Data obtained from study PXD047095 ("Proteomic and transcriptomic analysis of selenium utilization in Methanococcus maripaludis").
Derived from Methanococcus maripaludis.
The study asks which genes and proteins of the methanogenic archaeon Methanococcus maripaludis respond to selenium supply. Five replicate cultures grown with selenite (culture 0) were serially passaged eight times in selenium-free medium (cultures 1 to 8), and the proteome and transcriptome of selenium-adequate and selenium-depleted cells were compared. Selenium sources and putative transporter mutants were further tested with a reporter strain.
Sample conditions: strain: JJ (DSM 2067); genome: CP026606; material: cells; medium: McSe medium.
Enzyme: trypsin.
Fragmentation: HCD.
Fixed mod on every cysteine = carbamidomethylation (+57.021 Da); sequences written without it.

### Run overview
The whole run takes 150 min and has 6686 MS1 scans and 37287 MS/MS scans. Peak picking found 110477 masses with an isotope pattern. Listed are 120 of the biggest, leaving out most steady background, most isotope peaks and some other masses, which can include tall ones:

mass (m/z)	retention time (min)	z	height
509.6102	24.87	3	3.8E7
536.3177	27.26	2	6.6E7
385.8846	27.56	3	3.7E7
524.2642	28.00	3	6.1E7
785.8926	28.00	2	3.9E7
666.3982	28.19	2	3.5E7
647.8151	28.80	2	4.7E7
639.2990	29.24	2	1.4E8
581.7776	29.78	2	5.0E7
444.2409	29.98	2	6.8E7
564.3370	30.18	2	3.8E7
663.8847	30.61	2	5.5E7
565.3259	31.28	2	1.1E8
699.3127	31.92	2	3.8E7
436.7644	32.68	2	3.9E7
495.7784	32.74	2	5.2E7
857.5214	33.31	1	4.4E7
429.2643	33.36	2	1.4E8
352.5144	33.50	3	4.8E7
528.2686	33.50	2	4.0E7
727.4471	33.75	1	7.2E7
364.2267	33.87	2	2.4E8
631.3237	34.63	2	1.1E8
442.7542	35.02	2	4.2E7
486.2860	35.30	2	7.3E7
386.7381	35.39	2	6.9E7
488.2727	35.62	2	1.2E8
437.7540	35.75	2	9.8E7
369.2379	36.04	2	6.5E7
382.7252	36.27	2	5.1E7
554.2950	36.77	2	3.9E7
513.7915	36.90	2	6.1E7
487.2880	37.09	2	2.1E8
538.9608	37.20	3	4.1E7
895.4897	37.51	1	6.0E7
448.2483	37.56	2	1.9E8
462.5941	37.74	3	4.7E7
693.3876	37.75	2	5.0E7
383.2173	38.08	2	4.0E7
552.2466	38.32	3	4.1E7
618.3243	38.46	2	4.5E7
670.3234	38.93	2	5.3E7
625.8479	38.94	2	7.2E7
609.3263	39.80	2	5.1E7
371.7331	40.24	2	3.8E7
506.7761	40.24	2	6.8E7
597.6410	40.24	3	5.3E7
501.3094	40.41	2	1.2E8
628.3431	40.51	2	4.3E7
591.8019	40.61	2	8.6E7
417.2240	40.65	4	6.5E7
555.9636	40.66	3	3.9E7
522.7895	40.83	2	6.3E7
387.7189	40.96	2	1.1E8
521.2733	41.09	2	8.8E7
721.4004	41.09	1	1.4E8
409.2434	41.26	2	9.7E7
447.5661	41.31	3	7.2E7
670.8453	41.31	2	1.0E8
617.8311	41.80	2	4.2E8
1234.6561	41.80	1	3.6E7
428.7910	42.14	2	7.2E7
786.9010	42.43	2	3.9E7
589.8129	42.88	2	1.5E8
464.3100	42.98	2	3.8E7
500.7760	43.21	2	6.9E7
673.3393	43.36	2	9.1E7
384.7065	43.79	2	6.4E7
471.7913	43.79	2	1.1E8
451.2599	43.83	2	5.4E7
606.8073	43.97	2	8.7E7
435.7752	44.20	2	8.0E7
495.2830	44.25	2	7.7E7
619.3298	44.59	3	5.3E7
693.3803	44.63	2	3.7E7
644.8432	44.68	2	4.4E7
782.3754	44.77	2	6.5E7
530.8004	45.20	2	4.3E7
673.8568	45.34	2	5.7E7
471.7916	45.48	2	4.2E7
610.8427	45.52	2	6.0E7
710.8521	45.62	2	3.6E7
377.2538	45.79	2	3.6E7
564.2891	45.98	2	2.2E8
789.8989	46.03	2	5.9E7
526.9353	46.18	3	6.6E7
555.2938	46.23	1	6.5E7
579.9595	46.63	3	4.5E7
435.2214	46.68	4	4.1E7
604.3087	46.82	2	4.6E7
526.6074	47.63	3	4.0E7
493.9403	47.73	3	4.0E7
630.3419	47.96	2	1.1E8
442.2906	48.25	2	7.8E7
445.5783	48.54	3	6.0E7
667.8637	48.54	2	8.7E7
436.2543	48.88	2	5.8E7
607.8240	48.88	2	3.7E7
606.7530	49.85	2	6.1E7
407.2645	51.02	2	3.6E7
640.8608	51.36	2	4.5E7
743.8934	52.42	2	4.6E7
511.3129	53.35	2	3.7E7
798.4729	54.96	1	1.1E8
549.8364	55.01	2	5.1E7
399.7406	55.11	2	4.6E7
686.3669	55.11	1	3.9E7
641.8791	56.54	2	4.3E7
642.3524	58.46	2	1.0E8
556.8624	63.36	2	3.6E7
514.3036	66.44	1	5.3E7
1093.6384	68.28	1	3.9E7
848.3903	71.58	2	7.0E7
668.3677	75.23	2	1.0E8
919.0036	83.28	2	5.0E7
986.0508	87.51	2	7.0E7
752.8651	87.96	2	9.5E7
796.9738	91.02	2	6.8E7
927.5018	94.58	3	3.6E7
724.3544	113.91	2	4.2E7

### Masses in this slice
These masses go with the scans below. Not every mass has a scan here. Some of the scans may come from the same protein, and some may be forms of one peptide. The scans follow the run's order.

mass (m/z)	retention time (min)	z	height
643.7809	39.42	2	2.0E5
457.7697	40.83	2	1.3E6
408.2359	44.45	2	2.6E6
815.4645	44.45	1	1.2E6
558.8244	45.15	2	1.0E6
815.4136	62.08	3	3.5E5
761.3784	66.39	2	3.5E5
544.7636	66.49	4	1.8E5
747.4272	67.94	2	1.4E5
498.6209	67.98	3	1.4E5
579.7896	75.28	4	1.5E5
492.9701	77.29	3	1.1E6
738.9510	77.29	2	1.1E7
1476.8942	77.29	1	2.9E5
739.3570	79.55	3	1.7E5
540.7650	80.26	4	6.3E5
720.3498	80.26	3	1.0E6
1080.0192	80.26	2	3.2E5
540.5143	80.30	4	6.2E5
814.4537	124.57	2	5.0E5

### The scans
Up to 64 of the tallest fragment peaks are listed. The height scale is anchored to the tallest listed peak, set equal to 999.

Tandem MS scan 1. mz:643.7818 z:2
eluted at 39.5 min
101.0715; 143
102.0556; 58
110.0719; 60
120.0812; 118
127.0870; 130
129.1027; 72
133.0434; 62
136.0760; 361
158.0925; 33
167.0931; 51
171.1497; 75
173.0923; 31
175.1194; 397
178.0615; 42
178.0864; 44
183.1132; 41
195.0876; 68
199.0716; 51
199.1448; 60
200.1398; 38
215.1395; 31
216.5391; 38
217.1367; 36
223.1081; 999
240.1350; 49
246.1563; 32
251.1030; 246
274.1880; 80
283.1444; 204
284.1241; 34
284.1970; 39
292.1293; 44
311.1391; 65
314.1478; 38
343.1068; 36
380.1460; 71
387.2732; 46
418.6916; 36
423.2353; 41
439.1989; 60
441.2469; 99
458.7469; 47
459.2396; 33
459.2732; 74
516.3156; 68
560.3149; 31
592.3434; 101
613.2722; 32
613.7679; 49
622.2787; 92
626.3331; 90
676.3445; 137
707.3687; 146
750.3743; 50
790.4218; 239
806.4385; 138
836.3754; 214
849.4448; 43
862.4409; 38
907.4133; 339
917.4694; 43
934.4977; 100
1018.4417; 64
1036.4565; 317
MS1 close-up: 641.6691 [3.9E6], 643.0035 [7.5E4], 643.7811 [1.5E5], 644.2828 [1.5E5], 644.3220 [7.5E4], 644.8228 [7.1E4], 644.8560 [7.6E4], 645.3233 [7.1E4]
Call: SYEACCEIVR (very high)
Fragment assignments: 175.1194 [y1] | 274.1880 [y2] | 387.2732 [y3] | 516.3156 [y4] | 676.3445 [y5] | 836.3754 [y6] | 418.6916 [y6++] | 907.4133 [y7] | 1036.4565 [y8] | 251.1030 [b2] | 380.1460 [b3] | 158.0925 [y1-NH3] | 1018.4417 [y8-H2O] | 223.1081 [a2] | 102.0556 [Imm-E] | 133.0434 [Imm-C(cam)] | 136.0760 [Imm-Y]

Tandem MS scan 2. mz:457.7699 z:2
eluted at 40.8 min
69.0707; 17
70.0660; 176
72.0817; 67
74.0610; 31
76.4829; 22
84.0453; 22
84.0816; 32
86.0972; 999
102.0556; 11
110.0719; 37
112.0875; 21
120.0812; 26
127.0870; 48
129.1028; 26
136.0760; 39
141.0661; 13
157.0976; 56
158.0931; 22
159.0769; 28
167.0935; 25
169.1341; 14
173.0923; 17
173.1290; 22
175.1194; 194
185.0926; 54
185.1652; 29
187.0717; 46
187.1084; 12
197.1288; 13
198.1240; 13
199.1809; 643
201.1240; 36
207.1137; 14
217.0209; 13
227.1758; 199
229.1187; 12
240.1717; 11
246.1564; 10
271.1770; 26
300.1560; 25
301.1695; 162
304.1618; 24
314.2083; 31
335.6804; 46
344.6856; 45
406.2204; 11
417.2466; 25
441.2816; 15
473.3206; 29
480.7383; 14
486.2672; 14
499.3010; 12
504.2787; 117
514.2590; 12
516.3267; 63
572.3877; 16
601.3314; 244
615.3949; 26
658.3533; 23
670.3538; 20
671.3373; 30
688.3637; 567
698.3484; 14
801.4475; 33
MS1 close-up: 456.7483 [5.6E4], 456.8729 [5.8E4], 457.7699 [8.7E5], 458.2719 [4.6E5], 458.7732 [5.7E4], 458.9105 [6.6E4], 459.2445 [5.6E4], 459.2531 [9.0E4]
Call: LISPSIER (very high)
Fragment assignments: 175.1194 [y1] | 304.1618 [y2] | 417.2466 [y3] | 504.2787 [y4] | 601.3314 [y5] | 301.1695 [y5++] | 688.3637 [y6] | 344.6856 [y6++] | 801.4475 [y7] | 227.1758 [b2] | 314.2083 [b3] | 158.0931 [y1-NH3] | 486.2672 [y4-H2O] | 670.3538 [y6-H2O] | 671.3373 [y6-NH3] | 335.6804 [y6-H2O++] | 199.1809 [a2] | 157.0976 [int SP-CO] | 173.1290 [int IS-CO] | 185.0926 [int SP] | 201.1240 [int IS] | 70.0660 [Imm-P] | 84.0453 [Imm-E-H2O] | 86.0972 [Imm-L/I] | 102.0556 [Imm-E] | 112.0875 [Imm-R-NH3]

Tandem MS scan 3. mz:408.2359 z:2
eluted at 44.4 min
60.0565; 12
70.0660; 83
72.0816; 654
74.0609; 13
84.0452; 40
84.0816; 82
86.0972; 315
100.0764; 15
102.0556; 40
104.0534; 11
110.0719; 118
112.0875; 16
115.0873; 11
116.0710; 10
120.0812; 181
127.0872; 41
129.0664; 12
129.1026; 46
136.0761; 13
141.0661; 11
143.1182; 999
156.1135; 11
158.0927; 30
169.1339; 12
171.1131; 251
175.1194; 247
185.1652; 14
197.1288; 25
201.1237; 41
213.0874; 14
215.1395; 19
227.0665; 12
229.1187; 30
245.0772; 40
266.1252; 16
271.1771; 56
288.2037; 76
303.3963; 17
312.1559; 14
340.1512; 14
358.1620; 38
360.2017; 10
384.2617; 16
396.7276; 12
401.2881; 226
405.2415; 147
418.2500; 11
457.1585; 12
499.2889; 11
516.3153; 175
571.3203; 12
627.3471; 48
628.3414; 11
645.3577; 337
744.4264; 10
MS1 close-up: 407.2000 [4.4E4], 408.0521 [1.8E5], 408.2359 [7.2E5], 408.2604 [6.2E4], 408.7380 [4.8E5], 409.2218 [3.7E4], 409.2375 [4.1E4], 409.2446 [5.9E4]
Call: AVEDILR (very high)
Fragment assignments: 175.1194 [y1] | 288.2037 [y2] | 401.2881 [y3] | 516.3153 [y4] | 645.3577 [y5] | 744.4264 [y6] | 171.1131 [b2] | 158.0927 [y1-NH3] | 271.1771 [y2-NH3] | 384.2617 [y3-NH3] | 499.2889 [y4-NH3] | 627.3471 [y5-H2O] | 143.1182 [a2] | 201.1237 [int VE-CO] | 227.0665 [int ED-H2O] | 229.1187 [int VE] | 245.0772 [int ED] | 340.1512 [int EDI-H2O] | 358.1620 [int EDI] | 72.0816 [Imm-V] | 84.0452 [Imm-E-H2O] | 86.0972 [Imm-L/I] | 102.0556 [Imm-E] | 112.0875 [Imm-R-NH3]

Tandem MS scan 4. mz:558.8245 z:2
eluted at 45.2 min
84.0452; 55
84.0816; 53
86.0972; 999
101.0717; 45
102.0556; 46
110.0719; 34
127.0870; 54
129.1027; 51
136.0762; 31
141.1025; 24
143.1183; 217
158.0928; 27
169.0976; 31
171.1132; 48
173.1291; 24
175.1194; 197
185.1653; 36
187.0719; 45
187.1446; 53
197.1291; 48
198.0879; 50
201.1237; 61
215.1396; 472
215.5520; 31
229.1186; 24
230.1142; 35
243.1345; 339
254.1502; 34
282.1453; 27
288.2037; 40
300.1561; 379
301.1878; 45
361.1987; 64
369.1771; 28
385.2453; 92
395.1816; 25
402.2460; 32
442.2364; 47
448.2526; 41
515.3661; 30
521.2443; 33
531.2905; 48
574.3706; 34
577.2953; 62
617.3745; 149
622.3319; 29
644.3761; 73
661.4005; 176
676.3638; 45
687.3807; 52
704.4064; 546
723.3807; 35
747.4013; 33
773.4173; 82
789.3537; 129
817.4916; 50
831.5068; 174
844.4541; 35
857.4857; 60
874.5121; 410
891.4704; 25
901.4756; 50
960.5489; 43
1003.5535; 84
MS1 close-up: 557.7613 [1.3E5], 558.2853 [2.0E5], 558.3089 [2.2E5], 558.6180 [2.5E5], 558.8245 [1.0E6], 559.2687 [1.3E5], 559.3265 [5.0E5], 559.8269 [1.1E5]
Call: IEGISGTK(+43.01)IR (high)
Fragment assignments: 175.1194 [y1] | 288.2037 [y2] | 617.3745 [y5] | 704.4064 [y6] | 817.4916 [y7] | 874.5121 [y8] | 1003.5535 [y9] | 243.1345 [b2] | 300.1561 [b3] | 158.0928 [y1-NH3] | 687.3807 [y6-NH3] | 857.4857 [y8-NH3] | 282.1453 [b3-H2O] | 215.1396 [a2] | 143.1183 [int GI-CO] | 171.1132 [int GI] | 173.1291 [int IS-CO] | 187.0719 [int EG] | 201.1237 [int IS] | 84.0452 [Imm-E-H2O] | 86.0972 [Imm-L/I] | 102.0556 [Imm-E]

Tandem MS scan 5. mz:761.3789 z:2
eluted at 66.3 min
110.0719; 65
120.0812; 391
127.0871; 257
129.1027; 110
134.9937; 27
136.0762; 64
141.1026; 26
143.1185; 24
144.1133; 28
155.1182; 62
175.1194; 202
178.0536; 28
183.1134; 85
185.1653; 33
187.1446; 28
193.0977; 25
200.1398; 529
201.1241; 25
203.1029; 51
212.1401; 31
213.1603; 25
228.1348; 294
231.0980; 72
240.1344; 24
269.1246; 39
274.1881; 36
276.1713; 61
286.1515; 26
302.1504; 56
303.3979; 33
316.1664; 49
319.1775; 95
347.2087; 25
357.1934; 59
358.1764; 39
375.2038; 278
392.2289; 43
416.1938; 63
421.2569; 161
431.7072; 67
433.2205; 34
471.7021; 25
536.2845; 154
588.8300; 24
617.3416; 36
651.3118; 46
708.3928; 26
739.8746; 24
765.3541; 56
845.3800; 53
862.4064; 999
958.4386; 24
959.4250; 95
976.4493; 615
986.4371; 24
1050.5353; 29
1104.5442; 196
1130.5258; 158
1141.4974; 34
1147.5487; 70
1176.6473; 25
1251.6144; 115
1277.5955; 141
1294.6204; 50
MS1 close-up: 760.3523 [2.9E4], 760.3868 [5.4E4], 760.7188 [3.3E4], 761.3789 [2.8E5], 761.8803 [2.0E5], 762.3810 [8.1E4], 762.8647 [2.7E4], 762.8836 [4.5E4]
Call: NLFK(+43.01)NPNDDFVR (high)
Fragment assignments: 175.1194 [y1] | 274.1881 [y2] | 421.2569 [y3] | 536.2845 [y4] | 651.3118 [y5] | 765.3541 [y6] | 862.4064 [y7] | 431.7072 [y7++] | 976.4493 [y8] | 1147.5487 [y9] | 1294.6204 [y10] | 228.1348 [b2] | 375.2038 [b3] | 845.3800 [y7-NH3] | 958.4386 [y8-H2O] | 959.4250 [y8-NH3] | 1130.5258 [y9-NH3] | 1277.5955 [y10-NH3] | 357.1934 [b3-H2O] | 358.1764 [b3-NH3] | 200.1398 [a2] | 347.2087 [a3] | 286.1515 [int K(+43.01)N] | 319.1775 [int FK(+43.01)] | 433.2205 [int FK(+43.01)N] | 120.0812 [Imm-F]

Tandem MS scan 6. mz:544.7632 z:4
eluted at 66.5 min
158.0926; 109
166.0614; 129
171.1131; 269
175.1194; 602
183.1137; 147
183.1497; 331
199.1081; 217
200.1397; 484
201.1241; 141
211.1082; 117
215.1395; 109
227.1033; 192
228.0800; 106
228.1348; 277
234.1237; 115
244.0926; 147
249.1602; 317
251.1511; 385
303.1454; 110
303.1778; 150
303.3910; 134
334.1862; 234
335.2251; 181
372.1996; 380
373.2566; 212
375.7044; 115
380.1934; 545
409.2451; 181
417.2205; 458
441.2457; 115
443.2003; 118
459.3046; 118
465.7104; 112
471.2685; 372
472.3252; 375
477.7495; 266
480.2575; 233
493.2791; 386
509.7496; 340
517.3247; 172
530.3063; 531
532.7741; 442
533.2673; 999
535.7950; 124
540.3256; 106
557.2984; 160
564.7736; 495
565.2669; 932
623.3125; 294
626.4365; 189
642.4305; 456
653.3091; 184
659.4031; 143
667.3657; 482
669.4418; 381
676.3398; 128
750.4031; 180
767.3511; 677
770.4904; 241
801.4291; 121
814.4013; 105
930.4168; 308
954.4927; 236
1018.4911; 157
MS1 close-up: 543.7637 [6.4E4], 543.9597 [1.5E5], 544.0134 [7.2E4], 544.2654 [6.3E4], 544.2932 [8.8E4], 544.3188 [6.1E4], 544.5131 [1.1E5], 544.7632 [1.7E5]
Call: IHEICNYVQGFM(+15.99)HLNQR selected as M+1 (very high)
Fragment assignments: 175.1194 [y1] | 303.1778 [y2] | 417.2205 [y3] | 530.3063 [y4] | 667.3657 [y5] | 334.1862 [y5++] | 814.4013 [y6] | 1018.4911 [y8] | 509.7496 [y8++] | 623.3125 [y10++] | 251.1511 [b2] | 380.1934 [b3] | 493.2791 [b4] | 653.3091 [b5] | 767.3511 [b6] | 930.4168 [b7] | 465.7104 [b7++] | 158.0926 [y1-NH3] | 750.4031 [y6-CH4SO] | 954.4927 [y8-CH4SO] | 477.7495 [y8-CH4SO++] | 565.2669 [y9-NH3++]

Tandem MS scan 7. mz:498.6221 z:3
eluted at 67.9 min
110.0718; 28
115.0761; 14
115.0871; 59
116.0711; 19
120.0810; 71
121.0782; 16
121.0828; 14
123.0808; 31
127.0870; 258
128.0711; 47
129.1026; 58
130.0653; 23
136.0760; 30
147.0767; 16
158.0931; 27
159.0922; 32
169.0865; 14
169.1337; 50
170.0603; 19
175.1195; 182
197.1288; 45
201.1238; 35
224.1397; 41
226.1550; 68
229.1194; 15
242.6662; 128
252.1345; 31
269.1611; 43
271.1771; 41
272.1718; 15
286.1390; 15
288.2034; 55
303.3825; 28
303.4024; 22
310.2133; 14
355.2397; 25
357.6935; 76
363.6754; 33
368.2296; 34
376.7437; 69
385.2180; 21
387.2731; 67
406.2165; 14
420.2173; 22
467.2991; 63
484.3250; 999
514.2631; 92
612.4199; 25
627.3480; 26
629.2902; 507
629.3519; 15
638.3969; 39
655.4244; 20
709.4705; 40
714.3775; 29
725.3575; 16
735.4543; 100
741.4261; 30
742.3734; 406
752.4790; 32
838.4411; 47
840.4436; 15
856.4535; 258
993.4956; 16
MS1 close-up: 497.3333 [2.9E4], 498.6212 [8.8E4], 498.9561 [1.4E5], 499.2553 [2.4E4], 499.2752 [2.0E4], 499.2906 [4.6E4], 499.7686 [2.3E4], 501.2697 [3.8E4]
Call: DLREDLPK(+43.01)PVLR (high)
Fragment assignments: 175.1195 [y1] | 288.2034 [y2] | 387.2731 [y3] | 484.3250 [y4] | 242.6662 [y4++] | 655.4244 [y5] | 752.4790 [y6] | 376.7437 [y6++] | 229.1194 [b2] | 385.2180 [b3] | 514.2631 [b4] | 629.2902 [b5] | 742.3734 [b6] | 420.2173 [b7++] | 158.0931 [y1-NH3] | 271.1771 [y2-NH3] | 467.2991 [y4-NH3] | 638.3969 [y5-NH3] | 735.4543 [y6-NH3] | 368.2296 [y6-NH3++] | 993.4956 [b8-NH3] | 201.1238 [a2] | 714.3775 [a6] | 169.1337 [int PV-CO] | 197.1288 [int PV] | 269.1611 [int PK(+43.01)] | 310.2133 [int PVL]

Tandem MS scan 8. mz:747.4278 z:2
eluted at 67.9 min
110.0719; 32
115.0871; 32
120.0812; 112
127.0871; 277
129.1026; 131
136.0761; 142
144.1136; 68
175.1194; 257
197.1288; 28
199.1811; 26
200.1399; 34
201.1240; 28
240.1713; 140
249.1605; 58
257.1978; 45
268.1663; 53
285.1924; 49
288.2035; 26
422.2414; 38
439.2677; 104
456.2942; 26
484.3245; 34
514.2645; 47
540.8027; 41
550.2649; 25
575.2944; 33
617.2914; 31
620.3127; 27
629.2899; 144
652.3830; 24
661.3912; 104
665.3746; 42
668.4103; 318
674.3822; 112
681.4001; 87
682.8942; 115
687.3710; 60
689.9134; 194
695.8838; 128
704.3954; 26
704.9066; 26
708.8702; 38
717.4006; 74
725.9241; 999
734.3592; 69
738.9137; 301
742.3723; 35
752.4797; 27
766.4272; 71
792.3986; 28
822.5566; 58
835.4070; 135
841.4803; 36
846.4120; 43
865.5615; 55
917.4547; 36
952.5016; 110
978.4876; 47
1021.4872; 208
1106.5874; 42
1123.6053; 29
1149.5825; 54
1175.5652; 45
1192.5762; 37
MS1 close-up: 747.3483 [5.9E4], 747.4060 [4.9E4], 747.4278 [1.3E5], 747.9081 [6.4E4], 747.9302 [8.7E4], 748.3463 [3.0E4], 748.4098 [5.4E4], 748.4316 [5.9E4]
Same neutral mass as scan 7, in a different charge state and at about the same time. Recurring here: that scan's b4, b5, b6, y1, y2, y4 and y6.
Call: DLREDLPK(+43.01)PVLR (high)
Fragment assignments: 175.1194 [y1] | 288.2035 [y2] | 484.3245 [y4] | 752.4797 [y6] | 865.5615 [y7] | 689.9134 [y11++] | 514.2645 [b4] | 629.2899 [b5] | 742.3723 [b6] | 681.4001 [y11-NH3++] | 201.1240 [a2] | 738.9137 [prec-NH3++]

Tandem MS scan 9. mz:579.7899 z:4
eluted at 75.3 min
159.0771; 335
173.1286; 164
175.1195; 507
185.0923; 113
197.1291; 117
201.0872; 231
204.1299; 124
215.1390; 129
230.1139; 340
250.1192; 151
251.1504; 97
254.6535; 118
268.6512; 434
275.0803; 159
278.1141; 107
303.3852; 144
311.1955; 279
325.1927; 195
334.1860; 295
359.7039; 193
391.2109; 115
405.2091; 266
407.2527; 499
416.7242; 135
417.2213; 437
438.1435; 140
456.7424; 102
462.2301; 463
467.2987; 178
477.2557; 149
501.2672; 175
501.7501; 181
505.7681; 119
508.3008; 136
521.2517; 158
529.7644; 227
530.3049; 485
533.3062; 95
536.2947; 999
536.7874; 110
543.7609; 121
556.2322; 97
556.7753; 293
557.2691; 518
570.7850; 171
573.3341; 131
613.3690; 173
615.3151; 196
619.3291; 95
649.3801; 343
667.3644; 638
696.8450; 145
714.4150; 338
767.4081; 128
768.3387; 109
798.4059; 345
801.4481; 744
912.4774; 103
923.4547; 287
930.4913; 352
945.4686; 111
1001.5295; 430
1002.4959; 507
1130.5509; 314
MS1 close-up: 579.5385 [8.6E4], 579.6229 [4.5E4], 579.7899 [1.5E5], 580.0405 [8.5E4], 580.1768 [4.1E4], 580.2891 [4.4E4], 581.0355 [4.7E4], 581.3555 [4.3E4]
Call: RIHEICNYVQGFMHLNQR selected as M+1 (very high)
Fragment assignments: 175.1195 [y1] | 417.2213 [y3] | 530.3049 [y4] | 667.3644 [y5] | 334.1860 [y5++] | 798.4059 [y6] | 945.4686 [y7] | 1002.4959 [y8] | 501.7501 [y8++] | 1130.5509 [y9] | 615.3151 [y10++] | 696.8450 [y11++] | 407.2527 [b3] | 204.1299 [b3++] | 536.2947 [b4] | 268.6512 [b4++] | 649.3801 [b5] | 325.1927 [b5++] | 405.2091 [b6++] | 923.4547 [b7] | 462.2301 [b7++] | 543.7609 [b8++] | 557.2691 [y9-NH3++] | 508.3008 [a4] | 250.1192 [int NY-CO] | 251.1504 [int IH] | 275.0803 [int CN] | 278.1141 [int NY] | 438.1435 [int CNY]

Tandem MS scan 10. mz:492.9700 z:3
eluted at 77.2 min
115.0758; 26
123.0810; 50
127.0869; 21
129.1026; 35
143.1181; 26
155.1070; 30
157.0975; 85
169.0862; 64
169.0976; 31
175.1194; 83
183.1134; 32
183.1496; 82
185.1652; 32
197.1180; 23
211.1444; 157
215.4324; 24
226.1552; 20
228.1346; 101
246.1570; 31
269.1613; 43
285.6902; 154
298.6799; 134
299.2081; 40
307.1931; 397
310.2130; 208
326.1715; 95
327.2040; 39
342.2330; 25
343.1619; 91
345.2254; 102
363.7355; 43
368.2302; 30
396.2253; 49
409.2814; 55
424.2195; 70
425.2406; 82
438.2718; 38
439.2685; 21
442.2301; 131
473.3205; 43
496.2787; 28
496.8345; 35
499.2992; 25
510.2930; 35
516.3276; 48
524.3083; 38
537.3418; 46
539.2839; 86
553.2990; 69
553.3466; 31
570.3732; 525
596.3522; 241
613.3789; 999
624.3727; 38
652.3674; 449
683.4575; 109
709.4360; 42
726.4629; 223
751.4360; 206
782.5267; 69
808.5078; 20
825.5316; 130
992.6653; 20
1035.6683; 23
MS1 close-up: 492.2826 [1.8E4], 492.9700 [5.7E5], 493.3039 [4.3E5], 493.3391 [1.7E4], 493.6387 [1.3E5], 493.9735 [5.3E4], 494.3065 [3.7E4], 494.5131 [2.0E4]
Call: VGAVDPLVIPK(+43.01)VAR (high)
Fragment assignments: 175.1194 [y1] | 246.1570 [y2] | 345.2254 [y3] | 516.3276 [y4] | 613.3789 [y5] | 307.1931 [y5++] | 726.4629 [y6] | 363.7355 [y6++] | 825.5316 [y7] | 1035.6683 [y9] | 157.0975 [b2] | 228.1346 [b3] | 327.2040 [b4] | 442.2301 [b5] | 539.2839 [b6] | 652.3674 [b7] | 751.4360 [b8] | 499.2992 [y4-NH3] | 596.3522 [y5-NH3] | 298.6799 [y5-NH3++] | 709.4360 [y6-NH3] | 808.5078 [y7-NH3] | 424.2195 [b5-H2O] | 129.1026 [a2] | 299.2081 [a4] | 624.3727 [a7] | 183.1496 [int PL-CO] | 211.1444 [int PL] | 269.1613 [int PK(+43.01)] | 310.2130 [int PLV] | 326.1715 [int DPL] | 343.1619 [int GAVD] | 368.2302 [int PK(+43.01)V] | 425.2406 [int VDPL] | 439.2685 [int PK(+43.01)VA]

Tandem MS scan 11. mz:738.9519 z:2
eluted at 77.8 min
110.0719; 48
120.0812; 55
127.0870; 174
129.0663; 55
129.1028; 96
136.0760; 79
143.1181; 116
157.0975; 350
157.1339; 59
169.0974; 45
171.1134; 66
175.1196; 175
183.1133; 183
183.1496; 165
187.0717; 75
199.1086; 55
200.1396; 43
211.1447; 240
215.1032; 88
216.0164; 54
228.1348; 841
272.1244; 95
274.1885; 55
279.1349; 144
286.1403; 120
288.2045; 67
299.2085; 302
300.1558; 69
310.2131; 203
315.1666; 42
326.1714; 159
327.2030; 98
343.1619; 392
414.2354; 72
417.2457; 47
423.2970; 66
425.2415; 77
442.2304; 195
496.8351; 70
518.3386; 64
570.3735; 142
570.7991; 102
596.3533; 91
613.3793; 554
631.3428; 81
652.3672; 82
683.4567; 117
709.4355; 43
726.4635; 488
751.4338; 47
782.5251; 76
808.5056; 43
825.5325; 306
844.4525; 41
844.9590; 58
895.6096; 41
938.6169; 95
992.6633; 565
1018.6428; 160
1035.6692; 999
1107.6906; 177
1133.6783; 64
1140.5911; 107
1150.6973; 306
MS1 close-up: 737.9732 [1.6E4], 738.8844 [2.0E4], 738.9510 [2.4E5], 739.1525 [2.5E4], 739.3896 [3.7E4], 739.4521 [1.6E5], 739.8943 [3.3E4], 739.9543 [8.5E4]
Same neutral mass as scan 10, at another charge. The peaks in common include scan 10's b5, b7, b8, y1, y5, y6, y7 and y9.
Call: VGAVDPLVIPK(+43.01)VAR (high)
Fragment assignments: 175.1196 [y1] | 613.3793 [y5] | 726.4635 [y6] | 825.5325 [y7] | 938.6169 [y8] | 1035.6692 [y9] | 518.3386 [y9++] | 1150.6973 [y10] | 157.0975 [b2] | 228.1348 [b3] | 327.2030 [b4] | 442.2304 [b5] | 652.3672 [b7] | 751.4338 [b8] | 596.3533 [y5-NH3] | 709.4355 [y6-NH3] | 808.5056 [y7-NH3] | 1018.6428 [y9-NH3] | 1133.6783 [y10-NH3] | 129.1028 [a2] | 200.1396 [a3] | 299.2085 [a4] | 414.2354 [a5] | 129.0663 [int GA] | 143.1181 [int AV-CO] | 171.1134 [int AV] | 183.1496 [int PL-CO] | 211.1447 [int PL] | 215.1032 [int VD] | 286.1403 [int AVD] | 310.2131 [int PLV] | 326.1714 [int DPL] | 343.1619 [int GAVD] | 423.2970 [int PLVI] | 425.2415 [int VDPL]

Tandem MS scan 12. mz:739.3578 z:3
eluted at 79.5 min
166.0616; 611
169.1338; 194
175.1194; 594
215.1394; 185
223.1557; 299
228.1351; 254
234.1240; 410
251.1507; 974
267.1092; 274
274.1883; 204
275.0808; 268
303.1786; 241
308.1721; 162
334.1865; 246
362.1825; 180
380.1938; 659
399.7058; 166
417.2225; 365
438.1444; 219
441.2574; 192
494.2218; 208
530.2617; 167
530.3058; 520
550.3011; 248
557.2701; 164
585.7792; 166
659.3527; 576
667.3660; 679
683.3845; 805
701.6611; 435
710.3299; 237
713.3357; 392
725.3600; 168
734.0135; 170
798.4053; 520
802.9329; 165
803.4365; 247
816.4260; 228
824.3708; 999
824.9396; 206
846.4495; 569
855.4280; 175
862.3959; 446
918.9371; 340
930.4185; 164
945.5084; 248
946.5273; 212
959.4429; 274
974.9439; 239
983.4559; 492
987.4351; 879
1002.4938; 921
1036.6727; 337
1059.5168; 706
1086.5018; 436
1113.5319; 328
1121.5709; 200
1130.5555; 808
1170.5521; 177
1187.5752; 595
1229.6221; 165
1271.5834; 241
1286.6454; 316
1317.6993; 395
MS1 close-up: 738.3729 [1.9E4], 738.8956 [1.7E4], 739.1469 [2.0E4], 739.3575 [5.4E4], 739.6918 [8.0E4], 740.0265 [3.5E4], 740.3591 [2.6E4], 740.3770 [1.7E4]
Call: unidentified

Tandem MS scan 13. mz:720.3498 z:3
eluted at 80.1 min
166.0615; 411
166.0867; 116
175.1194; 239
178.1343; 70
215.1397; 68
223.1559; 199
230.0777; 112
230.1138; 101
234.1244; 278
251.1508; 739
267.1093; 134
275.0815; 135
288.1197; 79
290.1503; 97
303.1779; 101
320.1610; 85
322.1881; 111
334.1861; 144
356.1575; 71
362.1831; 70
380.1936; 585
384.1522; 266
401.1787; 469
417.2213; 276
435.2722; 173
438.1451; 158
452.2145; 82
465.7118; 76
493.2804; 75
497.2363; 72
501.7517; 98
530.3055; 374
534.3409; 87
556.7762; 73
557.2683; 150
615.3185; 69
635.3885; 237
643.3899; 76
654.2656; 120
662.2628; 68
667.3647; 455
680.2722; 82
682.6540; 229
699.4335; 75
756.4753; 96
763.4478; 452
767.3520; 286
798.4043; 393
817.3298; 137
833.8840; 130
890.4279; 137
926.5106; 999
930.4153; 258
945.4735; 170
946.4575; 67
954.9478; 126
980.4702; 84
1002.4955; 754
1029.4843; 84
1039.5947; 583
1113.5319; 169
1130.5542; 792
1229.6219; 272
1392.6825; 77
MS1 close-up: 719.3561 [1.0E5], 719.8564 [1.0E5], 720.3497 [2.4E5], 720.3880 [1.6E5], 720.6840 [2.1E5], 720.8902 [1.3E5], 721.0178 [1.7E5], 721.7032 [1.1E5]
Call: IHEICNYVQGFMHLNQR (very high)
Fragment assignments: 175.1194 [y1] | 303.1779 [y2] | 417.2213 [y3] | 530.3055 [y4] | 667.3647 [y5] | 334.1861 [y5++] | 798.4043 [y6] | 945.4735 [y7] | 1002.4955 [y8] | 501.7517 [y8++] | 1130.5542 [y9] | 1229.6219 [y10] | 615.3185 [y10++] | 1392.6825 [y11] | 833.8840 [y13++] | 890.4279 [y14++] | 954.9478 [y15++] | 682.6540 [y16+++] | 251.1508 [b2] | 380.1936 [b3] | 493.2804 [b4] | 767.3520 [b6] | 930.4153 [b7] | 465.7118 [b7++] | 1029.4843 [b8] | 1113.5319 [y9-NH3] | 557.2683 [y9-NH3++] | 362.1831 [b3-H2O] | 223.1559 [a2] | 267.1093 [int HE] | 275.0815 [int CN] | 438.1451 [int CNY]

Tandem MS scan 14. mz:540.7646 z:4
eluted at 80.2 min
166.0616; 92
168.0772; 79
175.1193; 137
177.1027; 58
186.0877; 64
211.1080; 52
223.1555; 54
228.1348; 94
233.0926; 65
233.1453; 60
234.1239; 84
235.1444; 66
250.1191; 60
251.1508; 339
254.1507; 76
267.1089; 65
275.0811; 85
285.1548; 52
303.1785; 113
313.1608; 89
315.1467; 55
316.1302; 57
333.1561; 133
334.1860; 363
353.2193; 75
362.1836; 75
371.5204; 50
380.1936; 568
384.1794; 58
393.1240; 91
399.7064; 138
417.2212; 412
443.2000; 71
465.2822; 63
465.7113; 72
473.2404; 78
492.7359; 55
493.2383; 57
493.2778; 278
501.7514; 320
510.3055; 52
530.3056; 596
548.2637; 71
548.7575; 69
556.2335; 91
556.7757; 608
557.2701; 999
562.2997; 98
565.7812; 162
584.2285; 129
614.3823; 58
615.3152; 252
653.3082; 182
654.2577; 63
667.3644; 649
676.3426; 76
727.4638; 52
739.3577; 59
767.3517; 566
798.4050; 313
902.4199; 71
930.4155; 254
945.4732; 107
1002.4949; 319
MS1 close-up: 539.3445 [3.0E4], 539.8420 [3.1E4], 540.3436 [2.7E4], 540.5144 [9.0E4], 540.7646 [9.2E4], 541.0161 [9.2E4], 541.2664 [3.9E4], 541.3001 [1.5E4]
Call: IHEICNYVQGFMHLNQR selected as M+1 (very high)
Fragment assignments: 175.1193 [y1] | 303.1785 [y2] | 417.2212 [y3] | 530.3056 [y4] | 667.3644 [y5] | 334.1860 [y5++] | 798.4050 [y6] | 399.7064 [y6++] | 945.4732 [y7] | 473.2404 [y7++] | 1002.4949 [y8] | 501.7514 [y8++] | 565.7812 [y9++] | 615.3152 [y10++] | 251.1508 [b2] | 380.1936 [b3] | 493.2778 [b4] | 653.3082 [b5] | 767.3517 [b6] | 384.1794 [b6++] | 930.4155 [b7] | 465.7113 [b7++] | 493.2383 [y8-NH3++] | 557.2701 [y9-NH3++] | 362.1836 [b3-H2O] | 223.1555 [a2] | 465.2822 [a4] | 739.3577 [a6] | 902.4199 [a7] | 186.0877 [int QG] | 228.1348 [int VQ] | 267.1089 [int HE] | 275.0811 [int CN] | 285.1548 [int VQG] | 333.1561 [int QGF]

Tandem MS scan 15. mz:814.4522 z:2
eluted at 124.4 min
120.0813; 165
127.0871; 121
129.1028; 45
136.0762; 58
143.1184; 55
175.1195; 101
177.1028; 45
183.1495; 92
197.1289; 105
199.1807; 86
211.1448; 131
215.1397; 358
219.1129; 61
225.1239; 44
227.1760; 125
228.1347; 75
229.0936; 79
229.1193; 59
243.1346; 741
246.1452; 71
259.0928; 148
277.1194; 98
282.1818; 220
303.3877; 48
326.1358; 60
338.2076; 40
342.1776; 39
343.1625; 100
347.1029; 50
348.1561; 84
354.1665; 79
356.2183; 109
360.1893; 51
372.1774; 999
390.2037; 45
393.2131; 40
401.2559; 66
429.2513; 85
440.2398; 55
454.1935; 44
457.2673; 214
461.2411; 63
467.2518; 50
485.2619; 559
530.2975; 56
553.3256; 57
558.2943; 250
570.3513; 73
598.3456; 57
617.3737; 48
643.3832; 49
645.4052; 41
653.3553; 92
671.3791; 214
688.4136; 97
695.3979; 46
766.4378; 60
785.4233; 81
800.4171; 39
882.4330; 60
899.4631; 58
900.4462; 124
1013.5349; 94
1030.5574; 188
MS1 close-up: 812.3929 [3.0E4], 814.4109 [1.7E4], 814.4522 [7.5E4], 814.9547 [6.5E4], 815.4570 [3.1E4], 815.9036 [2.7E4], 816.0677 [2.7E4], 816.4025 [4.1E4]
Call: LEEIIPLAFELNNL (very high)
Fragment assignments: 246.1452 [y2] | 360.1893 [y3] | 1030.5574 [y9] | 243.1346 [b2] | 372.1774 [b3] | 485.2619 [b4] | 598.3456 [b5] | 695.3979 [b6] | 228.1347 [y2-H2O] | 229.1193 [y2-NH3] | 342.1776 [y3-H2O] | 343.1625 [y3-NH3] | 1013.5349 [y9-NH3] | 225.1239 [b2-H2O] | 354.1665 [b3-H2O] | 467.2518 [b4-H2O] | 215.1397 [a2] | 457.2673 [a4] | 570.3513 [a5] | 183.1495 [int IP-CO] | 199.1807 [int II-CO] | 211.1448 [int IP] | 219.1129 [int AF] | 227.1760 [int II] | 229.0936 [int NN] | 259.0928 [int EE] | 277.1194 [int FE] | 282.1818 [int PLA] | 338.2076 [int EII-H2O] | 348.1561 [int AFE] | 356.2183 [int EII] | 390.2037 [int FEL] | 429.2513 [int PLAF] | 461.2411 [int LAFE] | 558.2943 [int PLAFE] | 671.3791 [int PLAFEL] | 120.0813 [Imm-F]

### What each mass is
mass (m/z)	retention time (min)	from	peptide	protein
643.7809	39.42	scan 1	SYEACCEIVR	Archaeal Lon protease (A0A8T4GZQ2)
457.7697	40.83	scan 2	LISPSIER	rpsA
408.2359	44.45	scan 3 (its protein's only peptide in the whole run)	AVEDILR	Putative methyltransferase (A0A7J9NQ07) (rests on one peptide)
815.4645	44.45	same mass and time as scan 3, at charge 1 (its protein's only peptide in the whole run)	AVEDILR	Putative methyltransferase (A0A7J9NQ07) (rests on one peptide)
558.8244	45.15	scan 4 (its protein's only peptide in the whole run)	IEGISGTK(+43.01)IR	MMP1471 (rests on one peptide)
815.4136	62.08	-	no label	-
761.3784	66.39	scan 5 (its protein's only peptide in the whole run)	NLFK(+43.01)NPNDDFVR	DNA polymerase III subunit epsilon (A0A2L1C8R5) (rests on one peptide)
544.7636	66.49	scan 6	IHEICNYVQGFM(+15.99)HLNQR selected as M+1	cdhB
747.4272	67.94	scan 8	DLREDLPK(+43.01)PVLR	rpsA
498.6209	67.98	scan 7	DLREDLPK(+43.01)PVLR	rpsA
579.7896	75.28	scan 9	RIHEICNYVQGFMHLNQR selected as M+1	cdhB
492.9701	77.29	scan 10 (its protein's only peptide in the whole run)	VGAVDPLVIPK(+43.01)VAR	mfnB (rests on one peptide)
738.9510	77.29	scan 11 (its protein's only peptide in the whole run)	VGAVDPLVIPK(+43.01)VAR	mfnB (rests on one peptide)
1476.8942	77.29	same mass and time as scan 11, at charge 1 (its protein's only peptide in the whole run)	VGAVDPLVIPK(+43.01)VAR	mfnB (rests on one peptide)
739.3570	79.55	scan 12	no label	-
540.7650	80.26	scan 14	IHEICNYVQGFMHLNQR selected as M+1	cdhB
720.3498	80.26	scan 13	IHEICNYVQGFMHLNQR	cdhB
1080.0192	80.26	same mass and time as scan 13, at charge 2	IHEICNYVQGFMHLNQR	cdhB
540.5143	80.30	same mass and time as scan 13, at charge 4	IHEICNYVQGFMHLNQR	cdhB
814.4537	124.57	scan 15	LEEIIPLAFELNNL	Archaeal Lon protease (A0A8T4GZQ2)

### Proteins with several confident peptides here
- Scans 1 and 15: 2 peptides of Archaeal Lon protease (HNP85_000895, A0A8T4GZQ2). These scans cover residues 349-358 and 679-692 of its 692 residues.
- Scans 2, 7 and 8: 2 peptides of 30S ribosomal protein S1 (rpsA, A0A2L1CCN8). These scans cover residues 272-279 and 618-629 of its 713 residues.
- Scans 6, 9, 13 and 14: 2 peptides of Acetyl-CoA decarbonylase/synthase complex subunit beta (cdhB, Q6LYK8). These scans cover residues 89-106 of its 457 residues.